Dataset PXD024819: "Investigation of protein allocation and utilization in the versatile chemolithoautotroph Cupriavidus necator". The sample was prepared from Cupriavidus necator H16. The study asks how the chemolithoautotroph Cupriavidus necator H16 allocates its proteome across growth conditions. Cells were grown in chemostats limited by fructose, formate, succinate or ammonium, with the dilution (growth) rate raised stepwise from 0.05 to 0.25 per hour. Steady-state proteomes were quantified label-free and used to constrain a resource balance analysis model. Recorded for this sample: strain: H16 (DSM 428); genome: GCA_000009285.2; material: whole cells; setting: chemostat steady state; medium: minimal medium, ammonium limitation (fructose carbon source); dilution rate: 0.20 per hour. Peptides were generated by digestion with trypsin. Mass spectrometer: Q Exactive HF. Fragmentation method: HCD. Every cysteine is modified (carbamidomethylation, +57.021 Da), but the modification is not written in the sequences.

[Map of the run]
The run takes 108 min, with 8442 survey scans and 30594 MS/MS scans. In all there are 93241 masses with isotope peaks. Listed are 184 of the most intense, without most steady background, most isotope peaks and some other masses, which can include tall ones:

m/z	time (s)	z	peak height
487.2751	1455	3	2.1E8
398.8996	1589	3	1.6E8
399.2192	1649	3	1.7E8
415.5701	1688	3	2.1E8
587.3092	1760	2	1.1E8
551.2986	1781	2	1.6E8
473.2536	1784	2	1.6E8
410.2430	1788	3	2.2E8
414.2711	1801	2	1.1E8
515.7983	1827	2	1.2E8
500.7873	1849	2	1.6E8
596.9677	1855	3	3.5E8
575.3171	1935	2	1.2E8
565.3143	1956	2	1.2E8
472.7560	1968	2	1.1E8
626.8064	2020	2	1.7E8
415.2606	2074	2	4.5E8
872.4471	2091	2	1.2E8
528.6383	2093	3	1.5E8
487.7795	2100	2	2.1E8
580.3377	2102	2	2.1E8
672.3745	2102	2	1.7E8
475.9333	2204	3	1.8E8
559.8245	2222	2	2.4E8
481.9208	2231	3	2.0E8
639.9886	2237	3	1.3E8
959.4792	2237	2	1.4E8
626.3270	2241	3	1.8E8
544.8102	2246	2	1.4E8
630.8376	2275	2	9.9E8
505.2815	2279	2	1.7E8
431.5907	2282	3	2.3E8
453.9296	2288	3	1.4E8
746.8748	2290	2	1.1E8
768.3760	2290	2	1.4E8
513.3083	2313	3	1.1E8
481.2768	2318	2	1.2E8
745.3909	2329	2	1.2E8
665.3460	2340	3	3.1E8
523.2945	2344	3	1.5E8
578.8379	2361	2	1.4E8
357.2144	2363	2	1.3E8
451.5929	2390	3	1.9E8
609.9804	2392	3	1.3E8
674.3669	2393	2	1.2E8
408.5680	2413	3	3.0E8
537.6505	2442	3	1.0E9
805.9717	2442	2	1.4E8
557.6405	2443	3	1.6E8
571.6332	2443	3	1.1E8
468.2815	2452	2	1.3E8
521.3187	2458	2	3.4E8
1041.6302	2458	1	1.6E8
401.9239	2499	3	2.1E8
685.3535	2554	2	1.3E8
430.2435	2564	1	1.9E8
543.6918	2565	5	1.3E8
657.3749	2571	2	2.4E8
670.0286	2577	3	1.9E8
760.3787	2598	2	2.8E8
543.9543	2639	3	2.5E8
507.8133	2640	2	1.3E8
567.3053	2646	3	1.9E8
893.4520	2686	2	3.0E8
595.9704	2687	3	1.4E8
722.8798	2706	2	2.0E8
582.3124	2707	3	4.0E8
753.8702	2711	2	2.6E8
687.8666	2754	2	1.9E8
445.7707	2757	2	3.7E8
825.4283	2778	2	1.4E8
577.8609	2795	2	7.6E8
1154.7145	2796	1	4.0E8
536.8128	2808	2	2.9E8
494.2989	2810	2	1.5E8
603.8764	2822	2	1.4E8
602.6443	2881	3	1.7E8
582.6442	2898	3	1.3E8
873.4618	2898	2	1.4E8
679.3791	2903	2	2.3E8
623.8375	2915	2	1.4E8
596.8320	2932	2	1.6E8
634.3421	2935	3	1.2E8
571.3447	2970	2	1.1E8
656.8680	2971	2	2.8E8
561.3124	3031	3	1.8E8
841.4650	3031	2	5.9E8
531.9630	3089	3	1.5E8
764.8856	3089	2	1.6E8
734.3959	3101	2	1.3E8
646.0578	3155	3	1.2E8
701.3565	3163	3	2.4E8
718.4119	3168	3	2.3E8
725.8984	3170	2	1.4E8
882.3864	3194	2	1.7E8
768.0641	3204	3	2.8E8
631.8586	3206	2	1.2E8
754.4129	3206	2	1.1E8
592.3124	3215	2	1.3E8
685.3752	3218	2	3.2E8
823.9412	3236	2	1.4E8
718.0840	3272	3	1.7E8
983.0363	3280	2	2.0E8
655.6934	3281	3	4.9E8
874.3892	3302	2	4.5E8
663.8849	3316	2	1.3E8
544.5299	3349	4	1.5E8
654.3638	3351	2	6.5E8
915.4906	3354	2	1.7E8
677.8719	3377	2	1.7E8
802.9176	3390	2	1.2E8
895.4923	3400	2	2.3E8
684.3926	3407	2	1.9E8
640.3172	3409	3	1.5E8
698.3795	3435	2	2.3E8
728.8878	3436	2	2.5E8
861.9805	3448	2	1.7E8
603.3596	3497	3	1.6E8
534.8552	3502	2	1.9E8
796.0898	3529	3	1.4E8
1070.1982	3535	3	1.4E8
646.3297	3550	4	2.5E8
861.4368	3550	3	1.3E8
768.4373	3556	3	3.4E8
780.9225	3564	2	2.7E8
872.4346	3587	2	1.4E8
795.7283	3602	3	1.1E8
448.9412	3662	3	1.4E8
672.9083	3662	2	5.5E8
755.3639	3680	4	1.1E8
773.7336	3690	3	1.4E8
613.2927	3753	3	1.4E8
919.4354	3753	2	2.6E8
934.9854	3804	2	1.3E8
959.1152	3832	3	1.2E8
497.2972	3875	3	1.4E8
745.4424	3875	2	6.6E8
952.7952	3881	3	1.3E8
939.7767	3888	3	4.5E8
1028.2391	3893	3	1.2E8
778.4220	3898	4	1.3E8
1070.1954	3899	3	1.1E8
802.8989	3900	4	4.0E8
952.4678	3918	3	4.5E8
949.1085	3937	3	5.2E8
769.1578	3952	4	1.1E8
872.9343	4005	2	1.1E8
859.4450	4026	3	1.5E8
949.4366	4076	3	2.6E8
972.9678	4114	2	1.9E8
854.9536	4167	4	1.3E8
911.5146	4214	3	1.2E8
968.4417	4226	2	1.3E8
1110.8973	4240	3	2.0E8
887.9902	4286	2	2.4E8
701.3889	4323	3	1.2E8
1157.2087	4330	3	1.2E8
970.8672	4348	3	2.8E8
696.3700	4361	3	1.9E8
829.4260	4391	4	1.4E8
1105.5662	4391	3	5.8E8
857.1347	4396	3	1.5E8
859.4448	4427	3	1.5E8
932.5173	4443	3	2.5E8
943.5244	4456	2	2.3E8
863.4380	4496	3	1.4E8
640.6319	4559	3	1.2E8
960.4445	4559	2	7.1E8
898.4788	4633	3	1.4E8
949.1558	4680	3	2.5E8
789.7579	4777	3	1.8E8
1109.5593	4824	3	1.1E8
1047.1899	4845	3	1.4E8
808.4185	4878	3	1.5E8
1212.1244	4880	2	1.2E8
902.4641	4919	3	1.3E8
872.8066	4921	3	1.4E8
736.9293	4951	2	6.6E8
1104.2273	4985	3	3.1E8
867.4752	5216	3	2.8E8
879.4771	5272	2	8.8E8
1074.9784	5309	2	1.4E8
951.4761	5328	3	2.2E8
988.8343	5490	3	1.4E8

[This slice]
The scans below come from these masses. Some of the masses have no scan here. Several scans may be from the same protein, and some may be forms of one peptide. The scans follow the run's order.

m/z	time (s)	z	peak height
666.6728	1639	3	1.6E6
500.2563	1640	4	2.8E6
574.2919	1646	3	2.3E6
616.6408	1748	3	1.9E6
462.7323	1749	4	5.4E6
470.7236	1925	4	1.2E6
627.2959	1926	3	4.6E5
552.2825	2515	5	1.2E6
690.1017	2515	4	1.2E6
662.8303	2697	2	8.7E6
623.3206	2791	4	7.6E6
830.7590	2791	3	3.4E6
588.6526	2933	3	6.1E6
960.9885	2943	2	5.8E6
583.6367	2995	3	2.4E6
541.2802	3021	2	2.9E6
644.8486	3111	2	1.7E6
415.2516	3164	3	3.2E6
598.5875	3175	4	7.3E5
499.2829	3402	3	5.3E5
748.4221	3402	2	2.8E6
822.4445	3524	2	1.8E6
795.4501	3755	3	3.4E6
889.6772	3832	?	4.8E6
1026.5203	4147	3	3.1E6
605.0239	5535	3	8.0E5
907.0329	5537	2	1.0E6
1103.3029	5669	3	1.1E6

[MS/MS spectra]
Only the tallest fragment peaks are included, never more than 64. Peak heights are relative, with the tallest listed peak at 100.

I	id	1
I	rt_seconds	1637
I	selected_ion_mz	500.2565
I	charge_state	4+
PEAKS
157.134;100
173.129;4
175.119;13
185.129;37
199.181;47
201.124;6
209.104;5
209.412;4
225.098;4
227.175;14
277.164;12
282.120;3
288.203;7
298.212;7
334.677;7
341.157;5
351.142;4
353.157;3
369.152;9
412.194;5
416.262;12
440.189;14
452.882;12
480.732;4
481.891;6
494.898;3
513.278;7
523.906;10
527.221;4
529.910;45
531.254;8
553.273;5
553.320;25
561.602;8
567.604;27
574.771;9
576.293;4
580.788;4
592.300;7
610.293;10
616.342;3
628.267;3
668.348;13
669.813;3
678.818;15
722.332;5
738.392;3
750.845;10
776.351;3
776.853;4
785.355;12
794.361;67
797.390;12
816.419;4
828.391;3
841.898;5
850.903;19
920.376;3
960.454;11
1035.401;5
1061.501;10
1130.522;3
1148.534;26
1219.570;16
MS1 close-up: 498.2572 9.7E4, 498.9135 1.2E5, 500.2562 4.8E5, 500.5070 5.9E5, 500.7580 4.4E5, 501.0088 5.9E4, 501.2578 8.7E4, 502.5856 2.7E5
Hits: {"AIILSGSHASTYEDHQLR": 0.99}
Source protein: GMP synthase [glutamine-hydrolyzing] (guaA, Q0KA43)
Annotation: 157.134 -> a2, 173.129 -> LS-CO internal, 175.119 -> y1, 185.129 -> b2, 199.181 -> II-CO internal, 201.124 -> LS internal, 209.104 -> HA internal, 225.098 -> SH internal, 227.175 -> II internal, 277.164 -> y4++, 282.120 -> GSH internal, 288.203 -> y2, 298.212 -> b3, 334.677 -> y5++, 353.157 -> GSHA internal, 369.152 -> SGSH internal, 416.262 -> y3, 452.882 -> y11+++, 480.732 -> y7++, 481.891 -> y12+++, 529.910 -> y14+++, 531.254 -> y8++, 553.320 -> y4, 567.604 -> y15+++, 574.771 -> y9++, 610.293 -> y10++, 668.348 -> y5, 669.813 -> y11-H2O++, 678.818 -> y11++, 722.332 -> y12++, 750.845 -> y13++, 785.355 -> y14-H2O++, 794.361 -> y14++, 797.390 -> y6, 841.898 -> y15-H2O++, 850.903 -> y15++, 960.454 -> y7, 1061.501 -> y8, 1130.522 -> y9-H2O, 1148.534 -> y9, 1219.570 -> y10

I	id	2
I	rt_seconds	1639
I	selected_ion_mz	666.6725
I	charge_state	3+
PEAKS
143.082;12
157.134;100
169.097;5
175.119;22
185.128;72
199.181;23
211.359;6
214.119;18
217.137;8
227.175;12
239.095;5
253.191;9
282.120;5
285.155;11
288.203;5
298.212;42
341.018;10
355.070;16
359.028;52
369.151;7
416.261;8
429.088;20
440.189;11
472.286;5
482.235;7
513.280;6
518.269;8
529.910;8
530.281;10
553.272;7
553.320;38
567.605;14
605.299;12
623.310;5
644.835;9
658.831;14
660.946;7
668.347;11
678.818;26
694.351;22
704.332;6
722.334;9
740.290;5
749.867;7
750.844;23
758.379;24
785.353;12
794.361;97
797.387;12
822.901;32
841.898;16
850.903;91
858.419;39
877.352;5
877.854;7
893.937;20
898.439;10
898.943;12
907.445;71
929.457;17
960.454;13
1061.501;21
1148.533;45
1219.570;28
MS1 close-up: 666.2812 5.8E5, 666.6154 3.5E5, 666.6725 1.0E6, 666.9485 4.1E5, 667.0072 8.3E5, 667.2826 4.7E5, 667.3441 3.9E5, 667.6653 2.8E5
The same neutral mass as scan 1, in a different charge state and at about the same time. The peaks in common include that scan's y9, y10, y11++, y12++, y13++, y14++, y15++ and y15+++.
Hits: {"AIILSGSHASTYEDHQLR": 0.99}
Source protein: GMP synthase [glutamine-hydrolyzing] (guaA, Q0KA43)
Annotation: 157.134 -> a2, 175.119 -> y1, 185.128 -> b2, 199.181 -> II-CO internal, 227.175 -> II internal, 282.120 -> GSH internal, 288.203 -> y2, 298.212 -> b3, 369.151 -> SGSH internal, 416.261 -> y3, 553.320 -> y4, 567.605 -> y15+++, 605.299 -> y16+++, 668.347 -> y5, 678.818 -> y11++, 722.334 -> y12++, 750.844 -> y13++, 785.353 -> y14-H2O++, 794.361 -> y14++, 797.387 -> y6, 841.898 -> y15-H2O++, 850.903 -> y15++, 898.439 -> y16-H2O++, 898.943 -> y16-H2O++ 13C, 907.445 -> y16++, 960.454 -> y7, 1061.501 -> y8, 1148.533 -> y9, 1219.570 -> y10

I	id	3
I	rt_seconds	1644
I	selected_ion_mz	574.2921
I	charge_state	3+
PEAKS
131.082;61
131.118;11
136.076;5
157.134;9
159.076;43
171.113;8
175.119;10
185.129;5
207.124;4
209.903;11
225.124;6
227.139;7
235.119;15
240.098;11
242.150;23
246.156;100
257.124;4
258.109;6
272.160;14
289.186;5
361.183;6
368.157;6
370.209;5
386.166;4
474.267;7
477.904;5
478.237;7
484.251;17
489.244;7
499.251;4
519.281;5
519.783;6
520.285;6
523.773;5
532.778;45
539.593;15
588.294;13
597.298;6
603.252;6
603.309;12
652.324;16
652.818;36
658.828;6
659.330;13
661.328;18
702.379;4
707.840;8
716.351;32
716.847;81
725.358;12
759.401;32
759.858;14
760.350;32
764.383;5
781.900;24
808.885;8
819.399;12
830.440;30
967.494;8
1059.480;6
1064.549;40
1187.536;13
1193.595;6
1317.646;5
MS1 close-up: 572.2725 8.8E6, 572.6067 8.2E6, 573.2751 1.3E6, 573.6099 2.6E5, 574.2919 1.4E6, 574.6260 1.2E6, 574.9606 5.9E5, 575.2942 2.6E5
Hits: {"SALQQEPHAGVEIDAR": 0.99}
Source protein: 3-Hydroxybutyryl-CoA dehydratase (H16_B2534, Q0JY58)
Annotation: 131.082 -> a2, 157.134 -> AL-CO internal, 159.076 -> b2, 175.119 -> y1, 185.129 -> AL internal, 207.124 -> PH-CO internal, 235.119 -> PH internal, 240.098 -> QE-H2O internal, 242.150 -> LQ internal, 246.156 -> y2, 257.124 -> QQ internal, 258.109 -> QE internal, 272.160 -> b3, 361.183 -> y3, 368.157 -> QQE-H2O internal, 370.209 -> LQQ internal, 386.166 -> QQE internal, 474.267 -> y4, 484.251 -> y9++, 499.251 -> LQQE internal, 523.773 -> y10-H2O++, 532.778 -> y10++, 588.294 -> y11-H2O++, 597.298 -> y11++, 603.309 -> y5, 652.324 -> y12-H2O++, 652.818 -> y12-NH3++, 661.328 -> y12++, 702.379 -> y6, 716.351 -> y13-H2O++, 716.847 -> y13-NH3++, 725.358 -> y13++, 759.401 -> y7, 781.900 -> y14++, 830.440 -> y8, 967.494 -> y9, 1064.549 -> y10, 1193.595 -> y11

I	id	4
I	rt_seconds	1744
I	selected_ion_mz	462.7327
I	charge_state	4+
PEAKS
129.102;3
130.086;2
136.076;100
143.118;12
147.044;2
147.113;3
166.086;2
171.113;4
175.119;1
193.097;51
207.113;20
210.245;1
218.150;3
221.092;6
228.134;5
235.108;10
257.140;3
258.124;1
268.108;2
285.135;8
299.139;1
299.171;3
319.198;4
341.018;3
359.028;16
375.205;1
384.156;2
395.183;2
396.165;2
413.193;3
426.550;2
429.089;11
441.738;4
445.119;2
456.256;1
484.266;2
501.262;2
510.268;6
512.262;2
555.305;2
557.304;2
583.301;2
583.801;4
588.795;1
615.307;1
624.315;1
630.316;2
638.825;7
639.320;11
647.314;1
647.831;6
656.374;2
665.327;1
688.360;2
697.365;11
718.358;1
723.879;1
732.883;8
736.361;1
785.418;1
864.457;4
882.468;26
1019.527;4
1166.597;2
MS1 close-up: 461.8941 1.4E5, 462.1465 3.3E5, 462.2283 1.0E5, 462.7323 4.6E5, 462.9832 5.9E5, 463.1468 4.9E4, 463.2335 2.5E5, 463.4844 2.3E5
Hits: {"GYYAVQFHPEVTHTAK": 0.99}
Source protein: GMP synthase [glutamine-hydrolyzing] (guaA, Q0KA43)
Annotation: 129.102 -> y1-H2O, 130.086 -> y1-NH3, 136.076 -> imm Y, 143.118 -> AV-CO internal, 147.113 -> y1, 171.113 -> AV internal, 193.097 -> a2, 207.113 -> YA-CO internal, 218.150 -> y2, 221.092 -> b2, 228.134 -> VQ internal, 235.108 -> YA internal, 257.140 -> FH-CO internal, 285.135 -> FH internal, 299.171 -> AVQ internal, 319.198 -> y3, 375.205 -> VQF internal, 384.156 -> b3, 413.193 -> QFH internal, 441.738 -> y8++, 456.256 -> y4, 501.262 -> y9-H2O++, 510.268 -> y9++, 512.262 -> VQFH internal, 557.304 -> y5, 583.801 -> y10++, 638.825 -> y11-H2O++, 639.320 -> y11-NH3++, 647.831 -> y11++, 656.374 -> y6, 665.327 -> PEVTHT internal, 688.360 -> y12-H2O++, 697.365 -> y12++, 723.879 -> y13-H2O++, 732.883 -> y13++, 785.418 -> y7, 864.457 -> y8-H2O, 882.468 -> y8, 1019.527 -> y9, 1166.597 -> y10

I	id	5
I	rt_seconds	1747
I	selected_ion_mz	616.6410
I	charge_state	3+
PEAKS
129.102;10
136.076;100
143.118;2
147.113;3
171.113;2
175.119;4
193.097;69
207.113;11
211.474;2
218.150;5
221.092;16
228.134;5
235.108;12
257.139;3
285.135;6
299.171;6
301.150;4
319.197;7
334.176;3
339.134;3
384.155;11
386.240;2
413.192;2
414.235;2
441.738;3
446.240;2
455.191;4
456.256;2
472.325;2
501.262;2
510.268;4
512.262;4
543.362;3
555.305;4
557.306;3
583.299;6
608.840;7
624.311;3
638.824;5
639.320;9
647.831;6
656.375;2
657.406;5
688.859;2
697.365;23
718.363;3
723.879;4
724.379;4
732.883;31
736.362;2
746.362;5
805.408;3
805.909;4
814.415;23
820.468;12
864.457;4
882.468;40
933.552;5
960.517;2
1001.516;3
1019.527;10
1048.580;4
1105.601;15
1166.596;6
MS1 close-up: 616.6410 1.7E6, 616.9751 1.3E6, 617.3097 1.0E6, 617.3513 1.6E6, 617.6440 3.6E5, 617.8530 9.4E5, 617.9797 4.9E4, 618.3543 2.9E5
The same neutral mass as scan 4, in a different charge state and at about the same time. The peaks in common include that scan's y8, y8++, y9, y9++, y10, y11++, y12++ and y13++.
Hits: {"GYYAVQFHPEVTHTAK": 0.99}
Source protein: GMP synthase [glutamine-hydrolyzing] (guaA, Q0KA43)
Annotation: 129.102 -> y1-H2O, 136.076 -> imm Y, 143.118 -> AV-CO internal, 147.113 -> y1, 171.113 -> AV internal, 193.097 -> a2, 207.113 -> YA-CO internal, 218.150 -> y2, 221.092 -> b2, 228.134 -> VQ internal, 235.108 -> YA internal, 257.139 -> FH-CO internal, 285.135 -> FH internal, 299.171 -> AVQ internal, 319.197 -> y3, 334.176 -> YAV internal, 384.155 -> b3, 413.192 -> QFH internal, 441.738 -> y8++, 446.240 -> AVQF internal, 455.191 -> b4, 456.256 -> y4, 501.262 -> y9-H2O++, 510.268 -> y9++, 512.262 -> VQFH internal, 557.306 -> y5, 638.824 -> y11-H2O++, 639.320 -> y11-NH3++, 647.831 -> y11++, 656.375 -> y6, 697.365 -> y12++, 723.879 -> y13-H2O++, 724.379 -> y13-H2O++ 13C, 732.883 -> y13++, 805.408 -> y14-H2O++, 805.909 -> y14-NH3++, 814.415 -> y14++, 864.457 -> y8-H2O, 882.468 -> y8, 1001.516 -> y9-H2O, 1019.527 -> y9, 1166.596 -> y10
Probable second peptide in the scan: KGDIYNAVVVR (2+), giving 175.119 -> y1, 301.150 -> b3, 414.235 -> b4, 472.325 -> y4, 543.362 -> y5, 657.406 -> y6, 820.468 -> y7, 933.552 -> y8, 960.517 -> b9, 1048.580 -> y9, 1105.601 -> y10

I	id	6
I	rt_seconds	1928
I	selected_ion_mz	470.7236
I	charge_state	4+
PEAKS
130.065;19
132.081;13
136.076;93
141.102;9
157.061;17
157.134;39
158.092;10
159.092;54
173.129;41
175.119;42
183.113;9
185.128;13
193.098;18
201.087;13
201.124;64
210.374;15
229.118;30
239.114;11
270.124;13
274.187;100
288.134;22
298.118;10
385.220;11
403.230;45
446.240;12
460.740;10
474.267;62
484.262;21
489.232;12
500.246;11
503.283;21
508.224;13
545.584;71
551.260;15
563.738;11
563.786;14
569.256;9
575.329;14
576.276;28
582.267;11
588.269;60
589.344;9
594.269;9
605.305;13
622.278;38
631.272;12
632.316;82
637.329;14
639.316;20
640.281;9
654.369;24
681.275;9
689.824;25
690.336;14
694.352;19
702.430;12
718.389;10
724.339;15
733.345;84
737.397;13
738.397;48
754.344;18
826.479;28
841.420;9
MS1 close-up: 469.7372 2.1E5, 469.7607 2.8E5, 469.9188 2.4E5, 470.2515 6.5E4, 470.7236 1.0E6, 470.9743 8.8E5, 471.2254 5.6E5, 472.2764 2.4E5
Hits: {"VEWSDHREFGYAEVR": 0.99}
Source protein: GMP synthase [glutamine-hydrolyzing] (guaA, Q0KA43)
Annotation: 136.076 -> imm Y, 158.092 -> y1-NH3, 159.092 -> imm W, 175.119 -> y1, 201.087 -> AE internal, 201.124 -> a2, 229.118 -> b2, 274.187 -> y2, 385.220 -> y3-H2O, 403.230 -> y3, 474.267 -> y4, 489.232 -> y12+++, 551.260 -> y13+++, 563.786 -> y9++, 569.256 -> b14+++, 594.269 -> y14+++, 622.278 -> b10++, 632.316 -> y10++, 637.329 -> y5, 689.824 -> y11++, 694.352 -> y6, 724.339 -> y12-H2O++, 733.345 -> y12++, 841.420 -> y7

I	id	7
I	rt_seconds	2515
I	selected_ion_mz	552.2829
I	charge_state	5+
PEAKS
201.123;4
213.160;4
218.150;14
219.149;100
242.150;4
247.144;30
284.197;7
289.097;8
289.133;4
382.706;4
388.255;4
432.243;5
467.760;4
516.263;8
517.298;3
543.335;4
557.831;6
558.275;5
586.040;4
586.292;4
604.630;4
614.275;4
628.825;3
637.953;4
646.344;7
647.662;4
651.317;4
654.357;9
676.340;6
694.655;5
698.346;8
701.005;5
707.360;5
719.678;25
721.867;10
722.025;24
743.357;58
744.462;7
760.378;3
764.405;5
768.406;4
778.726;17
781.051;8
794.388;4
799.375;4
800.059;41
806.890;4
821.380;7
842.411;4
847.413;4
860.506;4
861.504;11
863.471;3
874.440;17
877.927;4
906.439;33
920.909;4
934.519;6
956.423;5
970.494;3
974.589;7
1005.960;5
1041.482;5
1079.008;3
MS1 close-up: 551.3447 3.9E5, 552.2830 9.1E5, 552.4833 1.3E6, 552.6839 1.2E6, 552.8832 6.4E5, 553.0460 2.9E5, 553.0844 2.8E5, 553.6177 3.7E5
Hits: {"FVLGIAGCKPDWVM[+15.9949]RDHIEEAVAK": 0.99}
Source protein: GMP synthase [glutamine-hydrolyzing] (guaA, Q0KA43)
Annotation: 201.123 -> y2-NH3, 213.160 -> VL internal, 218.150 -> y2, 219.149 -> a2, 242.150 -> GIA internal, 247.144 -> b2, 284.197 -> LGI internal, 289.097 -> AGC internal, 289.133 -> CK internal, 388.255 -> y4, 517.298 -> y5, 604.630 -> y15+++, 646.344 -> y6, 707.360 -> y12++, 719.678 -> y18+++, 743.357 -> y19+++, 781.051 -> y20+++, 800.059 -> y21+++, 847.413 -> b22+++, 874.440 -> y15-CH4SO++, 906.439 -> y15++, 970.494 -> y16++, 1079.008 -> y18++

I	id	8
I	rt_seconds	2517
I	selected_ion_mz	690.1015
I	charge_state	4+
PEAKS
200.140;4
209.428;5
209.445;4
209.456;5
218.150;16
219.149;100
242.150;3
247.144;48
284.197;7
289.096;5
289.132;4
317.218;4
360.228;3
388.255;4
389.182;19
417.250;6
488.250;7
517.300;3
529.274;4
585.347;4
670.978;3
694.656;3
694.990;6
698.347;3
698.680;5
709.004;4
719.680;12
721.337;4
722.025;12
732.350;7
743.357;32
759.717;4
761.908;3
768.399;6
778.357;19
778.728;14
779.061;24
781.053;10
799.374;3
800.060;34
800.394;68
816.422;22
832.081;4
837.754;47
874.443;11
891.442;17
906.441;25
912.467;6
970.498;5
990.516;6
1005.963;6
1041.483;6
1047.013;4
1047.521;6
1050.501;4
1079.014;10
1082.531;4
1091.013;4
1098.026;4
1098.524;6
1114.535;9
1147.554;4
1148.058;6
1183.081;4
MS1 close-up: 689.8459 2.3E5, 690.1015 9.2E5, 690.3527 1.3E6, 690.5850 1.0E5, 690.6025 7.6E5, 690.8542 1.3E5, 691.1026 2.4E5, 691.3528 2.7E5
The same neutral mass as scan 7, in a different charge state and at about the same time. Recurring here: that scan's y4, y5, y15++, y18++, y18+++, y19+++, y20+++ and y21+++.
Hits: {"FVLGIAGCKPDWVM[+15.9949]RDHIEEAVAK": 0.99}
Source protein: GMP synthase [glutamine-hydrolyzing] (guaA, Q0KA43)
Annotation: 200.140 -> y2-H2O, 218.150 -> y2, 219.149 -> a2, 242.150 -> GIA internal, 247.144 -> b2, 284.197 -> LGI internal, 289.096 -> AGC internal, 289.132 -> CK internal, 317.218 -> y3, 360.228 -> b3, 388.255 -> y4, 417.250 -> b4, 517.300 -> y5, 719.680 -> y18+++, 743.357 -> y19+++, 768.399 -> y13-CH4SO++, 781.053 -> y20+++, 800.060 -> y21+++, 800.394 -> y13++, 837.754 -> y22+++, 874.443 -> y15-CH4SO++, 906.441 -> y15++, 1047.013 -> y18-CH4SO++, 1047.521 -> b18-H2O++, 1050.501 -> y17++, 1079.014 -> y18++, 1082.531 -> y19-CH4SO++, 1114.535 -> y19++

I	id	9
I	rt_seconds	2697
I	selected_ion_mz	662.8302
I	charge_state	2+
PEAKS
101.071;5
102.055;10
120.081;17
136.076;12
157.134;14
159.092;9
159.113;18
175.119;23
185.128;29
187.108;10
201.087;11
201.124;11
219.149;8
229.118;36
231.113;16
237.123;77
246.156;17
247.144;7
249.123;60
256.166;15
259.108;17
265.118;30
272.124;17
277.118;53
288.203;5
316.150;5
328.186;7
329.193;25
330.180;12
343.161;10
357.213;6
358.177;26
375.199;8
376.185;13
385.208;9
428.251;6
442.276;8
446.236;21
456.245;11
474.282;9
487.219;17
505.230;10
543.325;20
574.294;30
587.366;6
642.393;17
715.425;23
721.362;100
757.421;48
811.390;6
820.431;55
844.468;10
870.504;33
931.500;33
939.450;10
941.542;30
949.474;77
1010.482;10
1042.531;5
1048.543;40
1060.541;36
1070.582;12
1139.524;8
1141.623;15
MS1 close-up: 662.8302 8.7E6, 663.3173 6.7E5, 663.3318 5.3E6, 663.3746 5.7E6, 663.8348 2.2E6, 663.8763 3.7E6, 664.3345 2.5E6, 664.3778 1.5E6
Hits: {"EFVEVFQAEAR": 0.99}
Source protein: GMP synthase [glutamine-hydrolyzing] (guaA, Q0KA43)
Annotation: 101.071 -> imm Q, 102.055 -> a1, 120.081 -> imm F, 175.119 -> y1, 201.087 -> AE internal, 201.124 -> VE-CO internal, 219.149 -> FV-CO internal, 229.118 -> VE internal, 246.156 -> y2, 247.144 -> FV internal, 249.123 -> a2, 259.108 -> b2-H2O, 272.124 -> AEA internal, 277.118 -> b2, 328.186 -> VEV internal, 358.177 -> b3-H2O, 375.199 -> y3, 376.185 -> b3, 446.236 -> y4, 487.219 -> b4-H2O, 505.230 -> b4, 574.294 -> y5, 721.362 -> y6, 820.431 -> y7, 949.474 -> y8, 1048.543 -> y9
Probable second peptide in the scan: LAAEAIDVTLPGR (2+), giving 185.128 -> b2, 256.166 -> b3, 329.193 -> y3, 385.208 -> b4, 442.276 -> y4, 456.245 -> b5, 543.325 -> y5, 642.393 -> y6, 757.421 -> y7, 870.504 -> y8, 941.542 -> y9, 1070.582 -> y10, 1141.623 -> y11

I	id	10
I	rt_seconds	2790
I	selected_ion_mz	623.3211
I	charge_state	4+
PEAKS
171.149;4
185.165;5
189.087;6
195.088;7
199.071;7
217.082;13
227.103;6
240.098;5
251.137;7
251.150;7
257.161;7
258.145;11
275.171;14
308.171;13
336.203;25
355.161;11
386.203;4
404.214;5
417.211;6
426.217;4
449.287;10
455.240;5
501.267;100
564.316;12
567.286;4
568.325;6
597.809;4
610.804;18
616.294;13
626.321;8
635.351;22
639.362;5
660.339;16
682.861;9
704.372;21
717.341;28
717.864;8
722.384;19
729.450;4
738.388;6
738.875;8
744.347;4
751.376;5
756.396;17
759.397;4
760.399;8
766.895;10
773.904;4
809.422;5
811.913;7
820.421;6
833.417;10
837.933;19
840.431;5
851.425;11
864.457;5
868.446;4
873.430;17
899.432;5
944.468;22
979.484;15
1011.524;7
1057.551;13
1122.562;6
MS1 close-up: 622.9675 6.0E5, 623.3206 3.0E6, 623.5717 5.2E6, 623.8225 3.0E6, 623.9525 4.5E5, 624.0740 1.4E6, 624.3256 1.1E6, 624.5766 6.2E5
Hits: {"VVHIDASEQFLGHLAGVTDPEQK": 0.99}
Source protein: GMP synthase [glutamine-hydrolyzing] (guaA, Q0KA43)
Annotation: 171.149 -> a2, 189.087 -> SE-CO internal, 195.088 -> GH internal, 199.071 -> SE-H2O internal, 217.082 -> SE internal, 227.103 -> PE internal, 251.137 -> y4++, 251.150 -> HI internal, 257.161 -> y2-H2O, 258.145 -> y2-NH3, 275.171 -> y2, 308.171 -> LGH internal, 336.203 -> b3, 355.161 -> PEQ internal, 386.203 -> y3-H2O, 404.214 -> y3, 417.211 -> b8-H2O++, 426.217 -> b8++, 449.287 -> b4, 455.240 -> FLGH internal, 501.267 -> y4, 564.316 -> b5, 597.809 -> y11++, 616.294 -> y5, 626.321 -> y12++, 635.351 -> b6, 682.861 -> y13++, 704.372 -> b7-H2O, 717.341 -> y6, 722.384 -> b7, 756.396 -> y14++, 773.904 -> b14++, 809.422 -> b15++, 811.913 -> y15-NH3++, 820.421 -> y15++, 833.417 -> b8-H2O, 837.933 -> b16++, 851.425 -> b8, 873.430 -> y8, 944.468 -> y9, 979.484 -> b9, 1057.551 -> y10

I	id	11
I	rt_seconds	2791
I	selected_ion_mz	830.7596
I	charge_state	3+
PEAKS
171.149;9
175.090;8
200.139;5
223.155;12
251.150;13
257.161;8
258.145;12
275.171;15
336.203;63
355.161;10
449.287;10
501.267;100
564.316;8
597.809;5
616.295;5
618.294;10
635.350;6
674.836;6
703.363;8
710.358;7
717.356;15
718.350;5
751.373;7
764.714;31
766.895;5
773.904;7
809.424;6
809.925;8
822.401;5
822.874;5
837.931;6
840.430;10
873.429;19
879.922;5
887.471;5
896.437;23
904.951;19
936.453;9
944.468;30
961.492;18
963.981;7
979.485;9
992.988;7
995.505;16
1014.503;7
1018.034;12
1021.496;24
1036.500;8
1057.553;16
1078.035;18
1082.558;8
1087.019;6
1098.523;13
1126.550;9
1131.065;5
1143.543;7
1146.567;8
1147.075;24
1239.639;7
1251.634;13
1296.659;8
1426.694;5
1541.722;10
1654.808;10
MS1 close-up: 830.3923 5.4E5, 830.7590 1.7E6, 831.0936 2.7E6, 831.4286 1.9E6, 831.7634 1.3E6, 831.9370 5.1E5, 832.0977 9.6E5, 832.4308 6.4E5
Same neutral mass as scan 10, in a different charge state and at about the same time. The peaks in common include that scan's b16++, y2, y4, y5, y8, y9, y10 and y11++.
Hits: {"VVHIDASEQFLGHLAGVTDPEQK": 0.99}
Source protein: GMP synthase [glutamine-hydrolyzing] (guaA, Q0KA43)
Annotation: 171.149 -> a2, 223.155 -> HI-CO internal, 251.150 -> HI internal, 257.161 -> y2-H2O, 258.145 -> y2-NH3, 275.171 -> y2, 336.203 -> b3, 355.161 -> PEQ internal, 449.287 -> b4, 501.267 -> y4, 564.316 -> b5, 597.809 -> y11++, 616.295 -> y5, 635.350 -> b6, 764.714 -> y21+++, 773.904 -> b14++, 809.424 -> b15++, 809.925 -> b15++ 13C, 837.931 -> b16++, 873.429 -> y8, 887.471 -> b17++, 944.468 -> y9, 963.981 -> y18++, 979.485 -> b9, 995.505 -> b19++, 1021.496 -> y19++, 1057.553 -> y10, 1078.035 -> y20++, 1126.550 -> b10, 1146.567 -> y21++, 1239.639 -> b11, 1251.634 -> y12, 1296.659 -> b12

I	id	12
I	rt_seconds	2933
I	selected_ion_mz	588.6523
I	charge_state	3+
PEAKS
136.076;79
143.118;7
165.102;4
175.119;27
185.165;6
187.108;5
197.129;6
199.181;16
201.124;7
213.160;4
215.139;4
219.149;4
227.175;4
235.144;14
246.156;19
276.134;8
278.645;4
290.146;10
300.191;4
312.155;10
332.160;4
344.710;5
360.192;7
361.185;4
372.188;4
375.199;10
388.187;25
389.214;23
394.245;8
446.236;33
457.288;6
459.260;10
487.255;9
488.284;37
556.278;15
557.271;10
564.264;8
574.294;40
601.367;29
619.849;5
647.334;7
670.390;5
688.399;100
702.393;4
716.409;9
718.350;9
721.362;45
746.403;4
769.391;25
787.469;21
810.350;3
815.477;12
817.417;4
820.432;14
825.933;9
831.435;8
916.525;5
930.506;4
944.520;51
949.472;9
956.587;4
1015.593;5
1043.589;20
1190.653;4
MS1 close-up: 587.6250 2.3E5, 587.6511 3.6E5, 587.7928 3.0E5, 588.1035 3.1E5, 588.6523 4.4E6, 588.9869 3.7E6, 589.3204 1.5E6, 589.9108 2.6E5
Against scan 9, the neutral mass is about 439.29 Da heavier. The peaks in common include scan 9's y1, y2, y3, y4, y5, y6, y7 and y8. Shifted by that mass: that scan's b2 to 716.409 (b6 here), b3 to 815.477 (b7 here), b4 to 944.520 (b8 here).
Hits: {"IIGREFVEVFQAEAR": 0.99}
Source protein: GMP synthase [glutamine-hydrolyzing] (guaA, Q0KA43)
Annotation: 175.119 -> y1, 199.181 -> a2, 227.175 -> b2, 246.156 -> y2, 276.134 -> FQ internal, 278.645 -> y5-H2O++, 361.185 -> y6++, 375.199 -> y3, 446.236 -> y4, 556.278 -> y5-H2O, 557.271 -> y5-NH3, 574.294 -> y5, 716.409 -> b6, 721.362 -> y6, 769.391 -> y13++, 815.477 -> b7, 817.417 -> y14-NH3++, 820.432 -> y7, 825.933 -> y14++, 916.525 -> a8, 944.520 -> b8, 949.472 -> y8, 1015.593 -> a9, 1043.589 -> b9, 1190.653 -> b10

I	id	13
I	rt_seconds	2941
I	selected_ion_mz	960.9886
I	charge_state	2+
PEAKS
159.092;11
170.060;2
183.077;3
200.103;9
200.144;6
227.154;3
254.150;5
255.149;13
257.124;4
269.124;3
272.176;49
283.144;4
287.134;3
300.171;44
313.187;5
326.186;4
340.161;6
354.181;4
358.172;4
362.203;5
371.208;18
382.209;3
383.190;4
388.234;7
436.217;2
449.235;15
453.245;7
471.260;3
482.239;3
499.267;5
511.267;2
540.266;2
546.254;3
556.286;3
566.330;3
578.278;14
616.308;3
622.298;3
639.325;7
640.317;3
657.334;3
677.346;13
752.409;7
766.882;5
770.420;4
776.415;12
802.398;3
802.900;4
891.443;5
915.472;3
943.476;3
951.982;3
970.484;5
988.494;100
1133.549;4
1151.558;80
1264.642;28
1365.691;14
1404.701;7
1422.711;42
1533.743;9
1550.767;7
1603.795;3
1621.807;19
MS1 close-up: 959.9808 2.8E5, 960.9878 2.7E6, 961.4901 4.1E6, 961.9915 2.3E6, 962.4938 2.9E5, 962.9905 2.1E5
Hits: {"WLAQGTIYPDVVESGGTK": 0.99}
Source protein: GMP synthase [glutamine-hydrolyzing] (guaA, Q0KA43)
Annotation: 159.092 -> imm W, 200.103 -> AQ internal, 257.124 -> AQG internal, 269.124 -> QGT-H2O internal, 272.176 -> a2, 287.134 -> QGT internal, 300.171 -> b2, 313.187 -> LAQ internal, 358.172 -> AQGT internal, 362.203 -> y4, 371.208 -> b3, 449.235 -> y5, 482.239 -> b4-NH3, 499.267 -> b4, 540.266 -> PDVVE internal, 556.286 -> b5, 578.278 -> y6, 639.325 -> b6-H2O, 657.334 -> b6, 677.346 -> y7, 752.409 -> b7-H2O, 766.882 -> y15-H2O++, 770.420 -> b7, 776.415 -> y8, 802.398 -> y16-H2O++, 802.900 -> y16-NH3++, 891.443 -> y9, 915.472 -> b8-H2O, 951.982 -> p-H2O++, 970.484 -> y10-H2O, 988.494 -> y10, 1133.549 -> y11-H2O, 1151.558 -> y11, 1264.642 -> y12, 1365.691 -> y13, 1404.701 -> y14-H2O, 1422.711 -> y14, 1533.743 -> y15-NH3, 1550.767 -> y15, 1603.795 -> y16-H2O, 1621.807 -> y16

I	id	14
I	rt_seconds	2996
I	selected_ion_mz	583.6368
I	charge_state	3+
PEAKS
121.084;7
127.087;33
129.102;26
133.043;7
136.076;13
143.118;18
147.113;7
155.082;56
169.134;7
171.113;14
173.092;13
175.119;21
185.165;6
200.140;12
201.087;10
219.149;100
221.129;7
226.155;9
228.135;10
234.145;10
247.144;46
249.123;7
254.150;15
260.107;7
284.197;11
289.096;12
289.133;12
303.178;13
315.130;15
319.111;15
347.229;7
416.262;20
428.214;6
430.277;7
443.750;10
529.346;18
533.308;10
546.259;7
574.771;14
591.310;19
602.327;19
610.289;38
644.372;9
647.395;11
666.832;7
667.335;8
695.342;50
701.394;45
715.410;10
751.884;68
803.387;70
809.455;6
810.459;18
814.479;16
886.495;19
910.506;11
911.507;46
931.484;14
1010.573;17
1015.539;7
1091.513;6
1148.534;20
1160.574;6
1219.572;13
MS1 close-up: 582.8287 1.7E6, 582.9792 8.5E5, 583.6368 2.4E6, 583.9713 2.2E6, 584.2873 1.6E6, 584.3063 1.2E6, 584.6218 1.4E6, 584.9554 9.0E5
Relative to scan 8, the neutral mass is about 1008.49 Da lighter. Recurring here: that scan's b2. Moved by the same mass, divided by the ion's charge: that scan's y17++ to 546.259 (y8++ here), y18++ to 574.771 (y9++ here), y19++ to 610.289 (y10++ here).
Hits: {"FVLGIAGCKPDWVMR": 0.99}
Source protein: GMP synthase [glutamine-hydrolyzing] (guaA, Q0KA43)
Annotation: 133.043 -> imm C(cam), 143.118 -> LG-CO internal, 171.113 -> LG internal, 175.119 -> y1, 219.149 -> a2, 226.155 -> KP internal, 247.144 -> b2, 284.197 -> LGI internal, 289.096 -> AGC internal, 289.133 -> y2-NH3, 546.259 -> y8++, 574.771 -> y9++, 591.310 -> y4, 610.289 -> y10++, 666.832 -> y11++, 667.335 -> y11++ 13C, 695.342 -> y12++, 751.884 -> y13++, 803.387 -> y6, 931.484 -> y7, 1091.513 -> y8, 1148.534 -> y9, 1219.572 -> y10

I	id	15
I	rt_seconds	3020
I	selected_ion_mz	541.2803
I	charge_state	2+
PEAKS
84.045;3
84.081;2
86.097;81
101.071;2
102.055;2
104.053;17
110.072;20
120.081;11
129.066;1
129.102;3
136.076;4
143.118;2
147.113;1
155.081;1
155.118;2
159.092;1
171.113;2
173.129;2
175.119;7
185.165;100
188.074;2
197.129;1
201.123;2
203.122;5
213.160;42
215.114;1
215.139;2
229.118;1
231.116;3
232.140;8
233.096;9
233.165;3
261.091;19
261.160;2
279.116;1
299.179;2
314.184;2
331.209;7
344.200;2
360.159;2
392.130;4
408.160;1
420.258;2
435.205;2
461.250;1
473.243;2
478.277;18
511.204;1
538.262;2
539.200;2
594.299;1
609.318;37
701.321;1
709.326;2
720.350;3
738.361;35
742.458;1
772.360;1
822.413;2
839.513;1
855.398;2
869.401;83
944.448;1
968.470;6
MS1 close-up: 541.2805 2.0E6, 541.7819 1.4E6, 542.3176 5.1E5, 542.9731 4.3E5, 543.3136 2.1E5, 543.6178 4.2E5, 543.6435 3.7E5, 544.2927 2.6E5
Hits: {"LVMEMFVGR": 0.99}
Source protein: GMP synthase [glutamine-hydrolyzing] (guaA, Q0KA43)
Annotation: 84.045 -> imm E-H2O, 86.097 -> imm L/I, 102.055 -> imm E, 104.053 -> imm M, 120.081 -> imm F, 175.119 -> y1, 185.165 -> a2, 203.122 -> VM-CO internal, 213.160 -> b2, 215.114 -> y2-NH3, 231.116 -> VM internal, 232.140 -> y2, 233.096 -> ME-CO internal, 261.091 -> ME internal, 279.116 -> MF internal, 314.184 -> y3-NH3, 331.209 -> y3, 344.200 -> b3, 360.159 -> VME internal, 392.130 -> MEM internal, 408.160 -> EMF internal, 435.205 -> y7++, 461.250 -> y4-NH3, 473.243 -> b4, 478.277 -> y4, 539.200 -> MEMF internal, 609.318 -> y5, 720.350 -> y6-H2O, 738.361 -> y6, 869.401 -> y7, 968.470 -> y8

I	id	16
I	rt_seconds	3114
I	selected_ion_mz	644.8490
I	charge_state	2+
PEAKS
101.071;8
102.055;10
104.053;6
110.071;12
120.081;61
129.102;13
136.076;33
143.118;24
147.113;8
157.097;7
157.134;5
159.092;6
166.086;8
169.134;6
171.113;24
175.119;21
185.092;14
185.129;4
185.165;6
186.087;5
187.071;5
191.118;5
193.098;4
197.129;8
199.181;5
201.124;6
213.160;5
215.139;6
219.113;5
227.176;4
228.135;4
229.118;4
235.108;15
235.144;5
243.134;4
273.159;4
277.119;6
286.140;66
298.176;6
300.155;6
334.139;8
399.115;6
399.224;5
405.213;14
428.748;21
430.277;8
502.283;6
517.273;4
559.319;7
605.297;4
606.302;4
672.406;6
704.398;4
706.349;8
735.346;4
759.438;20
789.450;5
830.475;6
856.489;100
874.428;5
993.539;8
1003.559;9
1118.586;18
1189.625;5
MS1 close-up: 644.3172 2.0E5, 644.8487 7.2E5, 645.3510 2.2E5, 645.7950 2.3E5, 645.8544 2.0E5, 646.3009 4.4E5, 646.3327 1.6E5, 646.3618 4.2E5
Hits: {"VADFPSLEAALR": 0.99}
Source protein: Glucokinase (glk, Q0JY28)
Annotation: 102.055 -> imm E, 120.081 -> imm F, 143.118 -> a2, 157.097 -> PS-CO internal, 157.134 -> AL-CO internal, 171.113 -> b2, 175.119 -> y1, 185.092 -> PS internal, 185.129 -> AL internal, 187.071 -> AD internal, 201.124 -> SL internal, 215.139 -> LE-CO internal, 243.134 -> LE internal, 286.140 -> b3, 298.176 -> PSL internal, 334.139 -> ADF internal, 428.748 -> y8++, 430.277 -> y4, 502.283 -> y9++, 559.319 -> y5, 672.406 -> y6, 759.438 -> y7, 856.489 -> y8, 1003.559 -> y9, 1118.586 -> y10, 1189.625 -> y11

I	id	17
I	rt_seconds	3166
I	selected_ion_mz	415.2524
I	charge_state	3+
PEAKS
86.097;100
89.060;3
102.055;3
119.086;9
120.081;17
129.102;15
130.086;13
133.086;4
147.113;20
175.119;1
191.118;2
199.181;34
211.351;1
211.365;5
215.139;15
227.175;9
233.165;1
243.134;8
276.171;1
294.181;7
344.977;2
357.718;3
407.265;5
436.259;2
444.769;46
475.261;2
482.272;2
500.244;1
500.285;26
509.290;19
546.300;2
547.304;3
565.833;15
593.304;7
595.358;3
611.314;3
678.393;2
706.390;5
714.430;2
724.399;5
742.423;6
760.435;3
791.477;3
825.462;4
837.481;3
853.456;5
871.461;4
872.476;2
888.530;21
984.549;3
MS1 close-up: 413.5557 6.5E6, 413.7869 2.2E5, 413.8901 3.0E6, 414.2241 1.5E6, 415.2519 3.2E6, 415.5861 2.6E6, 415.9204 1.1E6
Hits: {"LLEPLRDLFK": 0.99}
Source protein: GMP synthase [glutamine-hydrolyzing] (guaA, Q0KA43)
Annotation: 86.097 -> imm L/I, 102.055 -> imm E, 120.081 -> imm F, 129.102 -> y1-H2O, 130.086 -> y1-NH3, 147.113 -> y1, 199.181 -> a2, 215.139 -> LE-CO internal, 227.175 -> b2, 243.134 -> LE internal, 276.171 -> y2-H2O, 294.181 -> y2, 407.265 -> y3, 436.259 -> y7-NH3++, 444.769 -> y7++, 482.272 -> PLRD internal, 500.285 -> y8-H2O++, 509.290 -> y8++, 565.833 -> y9++, 595.358 -> PLRDL internal, 678.393 -> y5, 742.423 -> PLRDLF internal, 791.477 -> y6, 837.481 -> b7, 888.530 -> y7

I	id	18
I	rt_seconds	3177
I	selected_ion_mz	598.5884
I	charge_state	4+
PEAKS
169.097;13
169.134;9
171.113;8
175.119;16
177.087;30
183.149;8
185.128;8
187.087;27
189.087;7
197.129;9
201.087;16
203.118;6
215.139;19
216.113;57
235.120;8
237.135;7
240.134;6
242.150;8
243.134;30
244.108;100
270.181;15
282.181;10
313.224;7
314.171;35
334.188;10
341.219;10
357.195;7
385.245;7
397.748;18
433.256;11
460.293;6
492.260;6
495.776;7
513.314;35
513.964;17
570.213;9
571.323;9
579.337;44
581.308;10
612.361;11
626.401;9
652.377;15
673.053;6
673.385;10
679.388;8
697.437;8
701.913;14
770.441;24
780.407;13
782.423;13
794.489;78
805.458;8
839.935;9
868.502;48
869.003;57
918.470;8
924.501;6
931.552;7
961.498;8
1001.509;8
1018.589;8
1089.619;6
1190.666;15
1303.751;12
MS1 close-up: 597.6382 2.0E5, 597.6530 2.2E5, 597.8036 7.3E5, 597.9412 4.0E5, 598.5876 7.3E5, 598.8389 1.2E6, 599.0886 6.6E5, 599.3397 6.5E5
Hits: {"GWLEAVPVHVITASHPALPGLAR": 0.99}
Source protein: Glucokinase (glk, Q0JY28)
Annotation: 169.097 -> PA internal, 169.134 -> VP-CO internal, 171.113 -> AV internal, 175.119 -> y1, 185.128 -> AL internal, 197.129 -> VP internal, 201.087 -> EA internal, 215.139 -> IT internal, 216.113 -> a2, 235.120 -> HP internal, 237.135 -> VH internal, 242.150 -> GLA internal, 243.134 -> LE internal, 244.108 -> b2, 282.181 -> PAL internal, 314.171 -> LEA internal, 334.188 -> PVH internal, 357.195 -> b3, 385.245 -> VITA internal, 397.748 -> y8++, 433.256 -> VPVH internal, 513.314 -> y5, 513.964 -> y15+++, 579.337 -> y17+++, 612.361 -> y18+++, 626.401 -> y6, 652.377 -> y13++, 697.437 -> y7, 701.913 -> y14++, 770.441 -> y15++, 794.489 -> y8, 868.502 -> y17++, 869.003 -> y17++ 13C, 931.552 -> y9, 1018.589 -> y10, 1089.619 -> y11, 1190.666 -> y12, 1303.751 -> y13

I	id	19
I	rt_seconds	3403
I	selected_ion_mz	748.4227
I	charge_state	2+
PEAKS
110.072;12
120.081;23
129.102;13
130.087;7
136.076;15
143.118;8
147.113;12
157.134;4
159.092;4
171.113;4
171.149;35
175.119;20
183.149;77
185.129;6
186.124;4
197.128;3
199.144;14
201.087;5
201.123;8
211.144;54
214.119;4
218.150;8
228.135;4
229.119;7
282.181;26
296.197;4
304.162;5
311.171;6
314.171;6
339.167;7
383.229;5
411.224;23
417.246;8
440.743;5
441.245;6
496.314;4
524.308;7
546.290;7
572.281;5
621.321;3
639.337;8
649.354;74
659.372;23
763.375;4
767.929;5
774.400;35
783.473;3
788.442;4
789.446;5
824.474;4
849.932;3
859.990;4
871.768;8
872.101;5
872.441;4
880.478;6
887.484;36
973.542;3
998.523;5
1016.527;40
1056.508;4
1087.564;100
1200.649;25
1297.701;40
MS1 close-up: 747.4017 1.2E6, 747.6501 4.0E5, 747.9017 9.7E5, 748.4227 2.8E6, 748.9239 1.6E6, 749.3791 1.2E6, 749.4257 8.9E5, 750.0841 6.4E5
Hits: {"VVPLAELDLEIER": 0.99}
Source protein: 3-Hydroxybutyryl-CoA dehydratase (H16_B2534, Q0JY58)
Annotation: 157.134 -> LA-CO internal, 171.149 -> a2, 175.119 -> y1, 183.149 -> PL-CO internal, 185.129 -> LA internal, 197.128 -> VP internal, 199.144 -> b2, 201.087 -> AE internal, 201.123 -> LD-CO internal, 211.144 -> PL internal, 229.119 -> LD internal, 282.181 -> PLA internal, 296.197 -> b3, 304.162 -> y2, 314.171 -> LAE internal, 411.224 -> PLAE internal, 417.246 -> y3, 524.308 -> PLAEL internal, 546.290 -> y4, 639.337 -> PLAELD internal, 649.354 -> y11++, 659.372 -> y5, 774.400 -> y6, 887.484 -> y7, 998.523 -> y8-H2O, 1016.527 -> y8, 1087.564 -> y9, 1200.649 -> y10, 1297.701 -> y11

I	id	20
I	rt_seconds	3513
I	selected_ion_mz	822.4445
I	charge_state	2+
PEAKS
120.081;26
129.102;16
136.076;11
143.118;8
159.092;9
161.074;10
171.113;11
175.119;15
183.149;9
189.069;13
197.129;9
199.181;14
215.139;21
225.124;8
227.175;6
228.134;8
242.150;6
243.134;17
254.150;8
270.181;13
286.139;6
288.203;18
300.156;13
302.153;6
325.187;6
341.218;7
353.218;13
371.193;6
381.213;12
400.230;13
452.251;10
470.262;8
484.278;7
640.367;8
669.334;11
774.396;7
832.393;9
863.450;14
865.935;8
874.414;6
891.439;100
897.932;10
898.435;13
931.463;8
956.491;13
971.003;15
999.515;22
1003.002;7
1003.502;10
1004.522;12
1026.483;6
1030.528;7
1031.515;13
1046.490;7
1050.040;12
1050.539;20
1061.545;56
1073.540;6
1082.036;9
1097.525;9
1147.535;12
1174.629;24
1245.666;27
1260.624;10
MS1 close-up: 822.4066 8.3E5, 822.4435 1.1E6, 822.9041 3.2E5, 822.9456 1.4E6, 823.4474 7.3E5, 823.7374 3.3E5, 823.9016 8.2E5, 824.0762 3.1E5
Hits: {"ELGVALGLPPEMVYR": 0.99}
Source protein: GMP synthase [glutamine-hydrolyzing] (guaA, Q0KA43)
Annotation: 136.076 -> imm Y, 143.118 -> LG-CO internal, 171.113 -> LG internal, 175.119 -> y1, 215.139 -> a2, 225.124 -> b2-H2O, 228.134 -> GVA internal, 242.150 -> ALG internal, 243.134 -> b2, 270.181 -> LGV internal, 300.156 -> b3, 341.218 -> LGVA internal, 381.213 -> b4-H2O, 452.251 -> b5-H2O, 470.262 -> b5, 640.367 -> b7, 874.414 -> y7-NH3, 891.439 -> y7, 1004.522 -> y8, 1061.545 -> y9, 1174.629 -> y10, 1245.666 -> y11

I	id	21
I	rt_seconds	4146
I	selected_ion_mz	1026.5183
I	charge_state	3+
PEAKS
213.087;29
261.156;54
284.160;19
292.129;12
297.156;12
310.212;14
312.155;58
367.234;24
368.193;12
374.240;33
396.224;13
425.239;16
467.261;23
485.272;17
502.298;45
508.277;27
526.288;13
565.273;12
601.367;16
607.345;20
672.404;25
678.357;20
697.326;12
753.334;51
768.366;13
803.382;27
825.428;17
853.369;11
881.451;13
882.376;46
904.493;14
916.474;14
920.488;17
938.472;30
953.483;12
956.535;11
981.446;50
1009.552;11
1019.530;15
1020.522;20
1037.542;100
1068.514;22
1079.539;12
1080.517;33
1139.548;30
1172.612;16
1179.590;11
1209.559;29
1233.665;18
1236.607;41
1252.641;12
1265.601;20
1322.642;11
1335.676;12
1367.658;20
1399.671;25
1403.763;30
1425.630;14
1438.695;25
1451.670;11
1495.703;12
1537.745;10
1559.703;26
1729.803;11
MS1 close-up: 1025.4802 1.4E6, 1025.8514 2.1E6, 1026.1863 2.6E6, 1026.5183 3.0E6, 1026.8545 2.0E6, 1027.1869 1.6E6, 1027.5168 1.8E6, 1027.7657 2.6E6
Hits: {"APQAVWDLGVPVLGICYGMQTM[+15.9949]AVQLGGK as its M+2 isotope": 0.50, "APQAVWDLGVPVLGICYGM[+15.9949]QTMAVQLGGK as its M+2 isotope": 0.45}
Too few site-determining ions to place the modification firmly.
Source protein: GMP synthase [glutamine-hydrolyzing] (guaA, Q0KA43)
Annotation under the best match: 261.156 -> y3, 297.156 -> b3, 310.212 -> PVL internal, 367.234 -> LGVP internal, 368.193 -> b4, 374.240 -> y4, 396.224 -> PQAV internal, 467.261 -> b5, 485.272 -> y5-NH3, 502.298 -> y5, 601.367 -> y6, 672.404 -> y7, 697.326 -> PQAVWD internal, 768.366 -> b7, 881.451 -> b8, 920.488 -> y9, 938.472 -> b9, 1009.552 -> a10, 1019.530 -> b10-H2O, 1020.522 -> b10-NH3, 1037.542 -> b10, 1172.612 -> y12-CH4SO, 1179.590 -> y11, 1233.665 -> b12, 1236.607 -> y12, 1335.676 -> y13-CH4SO, 1399.671 -> y13, 1403.763 -> b14, 1495.703 -> y14-CH4SO, 1559.703 -> y14, 1729.803 -> y16

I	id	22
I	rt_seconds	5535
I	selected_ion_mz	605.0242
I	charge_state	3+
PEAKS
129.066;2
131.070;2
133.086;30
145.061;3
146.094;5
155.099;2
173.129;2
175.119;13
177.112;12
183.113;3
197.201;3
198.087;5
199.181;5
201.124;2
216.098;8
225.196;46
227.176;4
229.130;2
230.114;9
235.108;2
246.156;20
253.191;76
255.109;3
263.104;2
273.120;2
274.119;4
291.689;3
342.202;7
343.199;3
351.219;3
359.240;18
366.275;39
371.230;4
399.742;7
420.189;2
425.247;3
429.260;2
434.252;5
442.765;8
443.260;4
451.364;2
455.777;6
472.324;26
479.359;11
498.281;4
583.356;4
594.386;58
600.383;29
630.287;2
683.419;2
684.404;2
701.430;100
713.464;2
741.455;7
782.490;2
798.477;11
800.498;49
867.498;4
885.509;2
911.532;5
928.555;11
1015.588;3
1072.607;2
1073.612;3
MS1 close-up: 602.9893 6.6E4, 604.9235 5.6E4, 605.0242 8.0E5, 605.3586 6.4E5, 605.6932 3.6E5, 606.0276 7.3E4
Hits: {"[+26.0157]-ILILDFGSQVTQLIAR": 0.90}
Source protein: GMP synthase [glutamine-hydrolyzing] (guaA, Q0KA43)
Annotation: 145.061 -> GS internal, 173.129 -> VT-CO internal, 175.119 -> y1, 183.113 -> VT-H2O internal, 198.087 -> SQ-H2O internal, 199.181 -> LI-CO internal, 201.124 -> VT internal, 216.098 -> SQ internal, 225.196 -> a2, 227.176 -> LI internal, 229.130 -> y2-NH3, 230.114 -> TQ internal, 235.108 -> DF-CO internal, 246.156 -> y2, 253.191 -> b2, 255.109 -> GSQ-H2O internal, 263.104 -> DF internal, 273.120 -> GSQ internal, 342.202 -> ILD internal, 343.199 -> TQL internal, 351.219 -> y6++, 359.240 -> y3, 366.275 -> b3, 420.189 -> FGSQ internal, 451.364 -> a4, 455.777 -> y8-H2O++, 472.324 -> y4, 479.359 -> b4, 583.356 -> y5-NH3, 594.386 -> b5, 600.383 -> y5, 683.419 -> y6-H2O, 684.404 -> y6-NH3, 701.430 -> y6, 713.464 -> a6, 741.455 -> b6, 782.490 -> y7-H2O, 798.477 -> b7, 800.498 -> y7, 867.498 -> b8-H2O, 885.509 -> b8, 911.532 -> y8-NH3, 928.555 -> y8, 1015.588 -> y9, 1072.607 -> y10, 1073.612 -> y10 13C

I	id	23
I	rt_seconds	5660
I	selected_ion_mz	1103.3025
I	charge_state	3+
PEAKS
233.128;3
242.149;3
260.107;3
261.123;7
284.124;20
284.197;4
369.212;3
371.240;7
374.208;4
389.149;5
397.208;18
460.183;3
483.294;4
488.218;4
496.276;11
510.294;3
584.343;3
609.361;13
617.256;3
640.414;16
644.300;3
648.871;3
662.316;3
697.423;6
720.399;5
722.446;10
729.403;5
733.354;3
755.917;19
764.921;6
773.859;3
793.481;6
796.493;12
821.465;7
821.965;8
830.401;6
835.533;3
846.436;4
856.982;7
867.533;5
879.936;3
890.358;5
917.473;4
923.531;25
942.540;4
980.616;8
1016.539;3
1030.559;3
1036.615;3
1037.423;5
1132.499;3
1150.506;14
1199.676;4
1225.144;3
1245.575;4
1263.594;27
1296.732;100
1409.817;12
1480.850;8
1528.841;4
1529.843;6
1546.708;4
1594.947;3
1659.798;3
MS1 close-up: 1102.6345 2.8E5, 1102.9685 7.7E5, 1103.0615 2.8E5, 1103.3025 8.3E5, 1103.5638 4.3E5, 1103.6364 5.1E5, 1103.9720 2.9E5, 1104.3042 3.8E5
Hits: {"ALGLQTLVAINDFTALALALPYLPADGLVPVR as its M+2 isotope": 0.99}
Source protein: Glucokinase (glk, Q0JY28)
Annotation: 233.128 -> PY-CO internal, 242.149 -> b3, 261.123 -> PY internal, 284.124 -> PAD internal, 284.197 -> LGL internal, 371.240 -> y3, 374.208 -> LPY internal, 397.208 -> LPAD internal, 483.294 -> b5, 510.294 -> y10-NH3++, 584.343 -> b6, 640.414 -> y6, 648.871 -> y12++, 697.423 -> b7, 796.493 -> b8, 867.533 -> b9, 923.531 -> y9, 980.616 -> b10, 1036.615 -> y10, 1199.676 -> y11, 1296.732 -> y12, 1409.817 -> y13, 1480.850 -> y14, 1528.841 -> b15, 1529.843 -> b15 13C

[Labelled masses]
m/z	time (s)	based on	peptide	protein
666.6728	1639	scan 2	AIILSGSHASTYEDHQLR	guaA
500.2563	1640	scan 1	AIILSGSHASTYEDHQLR	guaA
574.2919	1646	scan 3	SALQQEPHAGVEIDAR	3-Hydroxybutyryl-CoA dehydratase (Q0JY58)
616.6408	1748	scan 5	GYYAVQFHPEVTHTAK	guaA
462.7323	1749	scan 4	GYYAVQFHPEVTHTAK	guaA
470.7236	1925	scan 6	VEWSDHREFGYAEVR	guaA
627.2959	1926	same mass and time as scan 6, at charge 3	VEWSDHREFGYAEVR	guaA
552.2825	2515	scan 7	FVLGIAGCKPDWVM[+15.9949]RDHIEEAVAK	guaA
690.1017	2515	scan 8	FVLGIAGCKPDWVM[+15.9949]RDHIEEAVAK	guaA
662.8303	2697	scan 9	EFVEVFQAEAR	guaA
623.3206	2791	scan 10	VVHIDASEQFLGHLAGVTDPEQK	guaA
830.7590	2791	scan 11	VVHIDASEQFLGHLAGVTDPEQK	guaA
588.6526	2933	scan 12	IIGREFVEVFQAEAR	guaA
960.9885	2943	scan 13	WLAQGTIYPDVVESGGTK	guaA
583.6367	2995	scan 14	FVLGIAGCKPDWVMR	guaA
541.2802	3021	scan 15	LVMEMFVGR	guaA
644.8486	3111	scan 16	VADFPSLEAALR	glk
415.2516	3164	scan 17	LLEPLRDLFK	guaA
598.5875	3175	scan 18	GWLEAVPVHVITASHPALPGLAR	glk
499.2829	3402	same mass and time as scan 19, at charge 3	VVPLAELDLEIER	3-Hydroxybutyryl-CoA dehydratase (Q0JY58)
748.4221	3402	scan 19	VVPLAELDLEIER	3-Hydroxybutyryl-CoA dehydratase (Q0JY58)
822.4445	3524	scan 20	ELGVALGLPPEMVYR	guaA
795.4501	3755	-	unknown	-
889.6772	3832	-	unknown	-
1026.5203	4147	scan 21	APQAVWDLGVPVLGICYGMQTM[+15.9949]AVQLGGK as its M+2 isotope (site uncertain)	guaA
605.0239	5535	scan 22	[+26.0157]-ILILDFGSQVTQLIAR	guaA
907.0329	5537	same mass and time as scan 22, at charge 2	[+26.0157]-ILILDFGSQVTQLIAR	guaA
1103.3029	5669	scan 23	ALGLQTLVAINDFTALALALPYLPADGLVPVR as its M+2 isotope	glk

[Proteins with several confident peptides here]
- Scans 1, 2, 4, 5, 6, 7, 8, 9, 10, 11, 12, 13, 14, 15, 17, 20, 21 and 22: 14 peptides of GMP synthase [glutamine-hydrolyzing] (guaA, Q0KA43). These scans cover residues 5-20, 48-109, 169-184, 192-215, 267-275, 280-302, 305-319, 326-343, 367-376 and 381-395 of its 539 residues.
- Scans 3 and 19: 2 peptides of 3-Hydroxybutyryl-CoA dehydratase (H16_B2534, Q0JY58). These scans cover residues 2-17 and 186-198 of its 258 residues.
- Scans 16, 18 and 23: 3 peptides of Glucokinase (glk, Q0JY28). These scans cover residues 42-53, 100-131 and 302-324 of its 337 residues.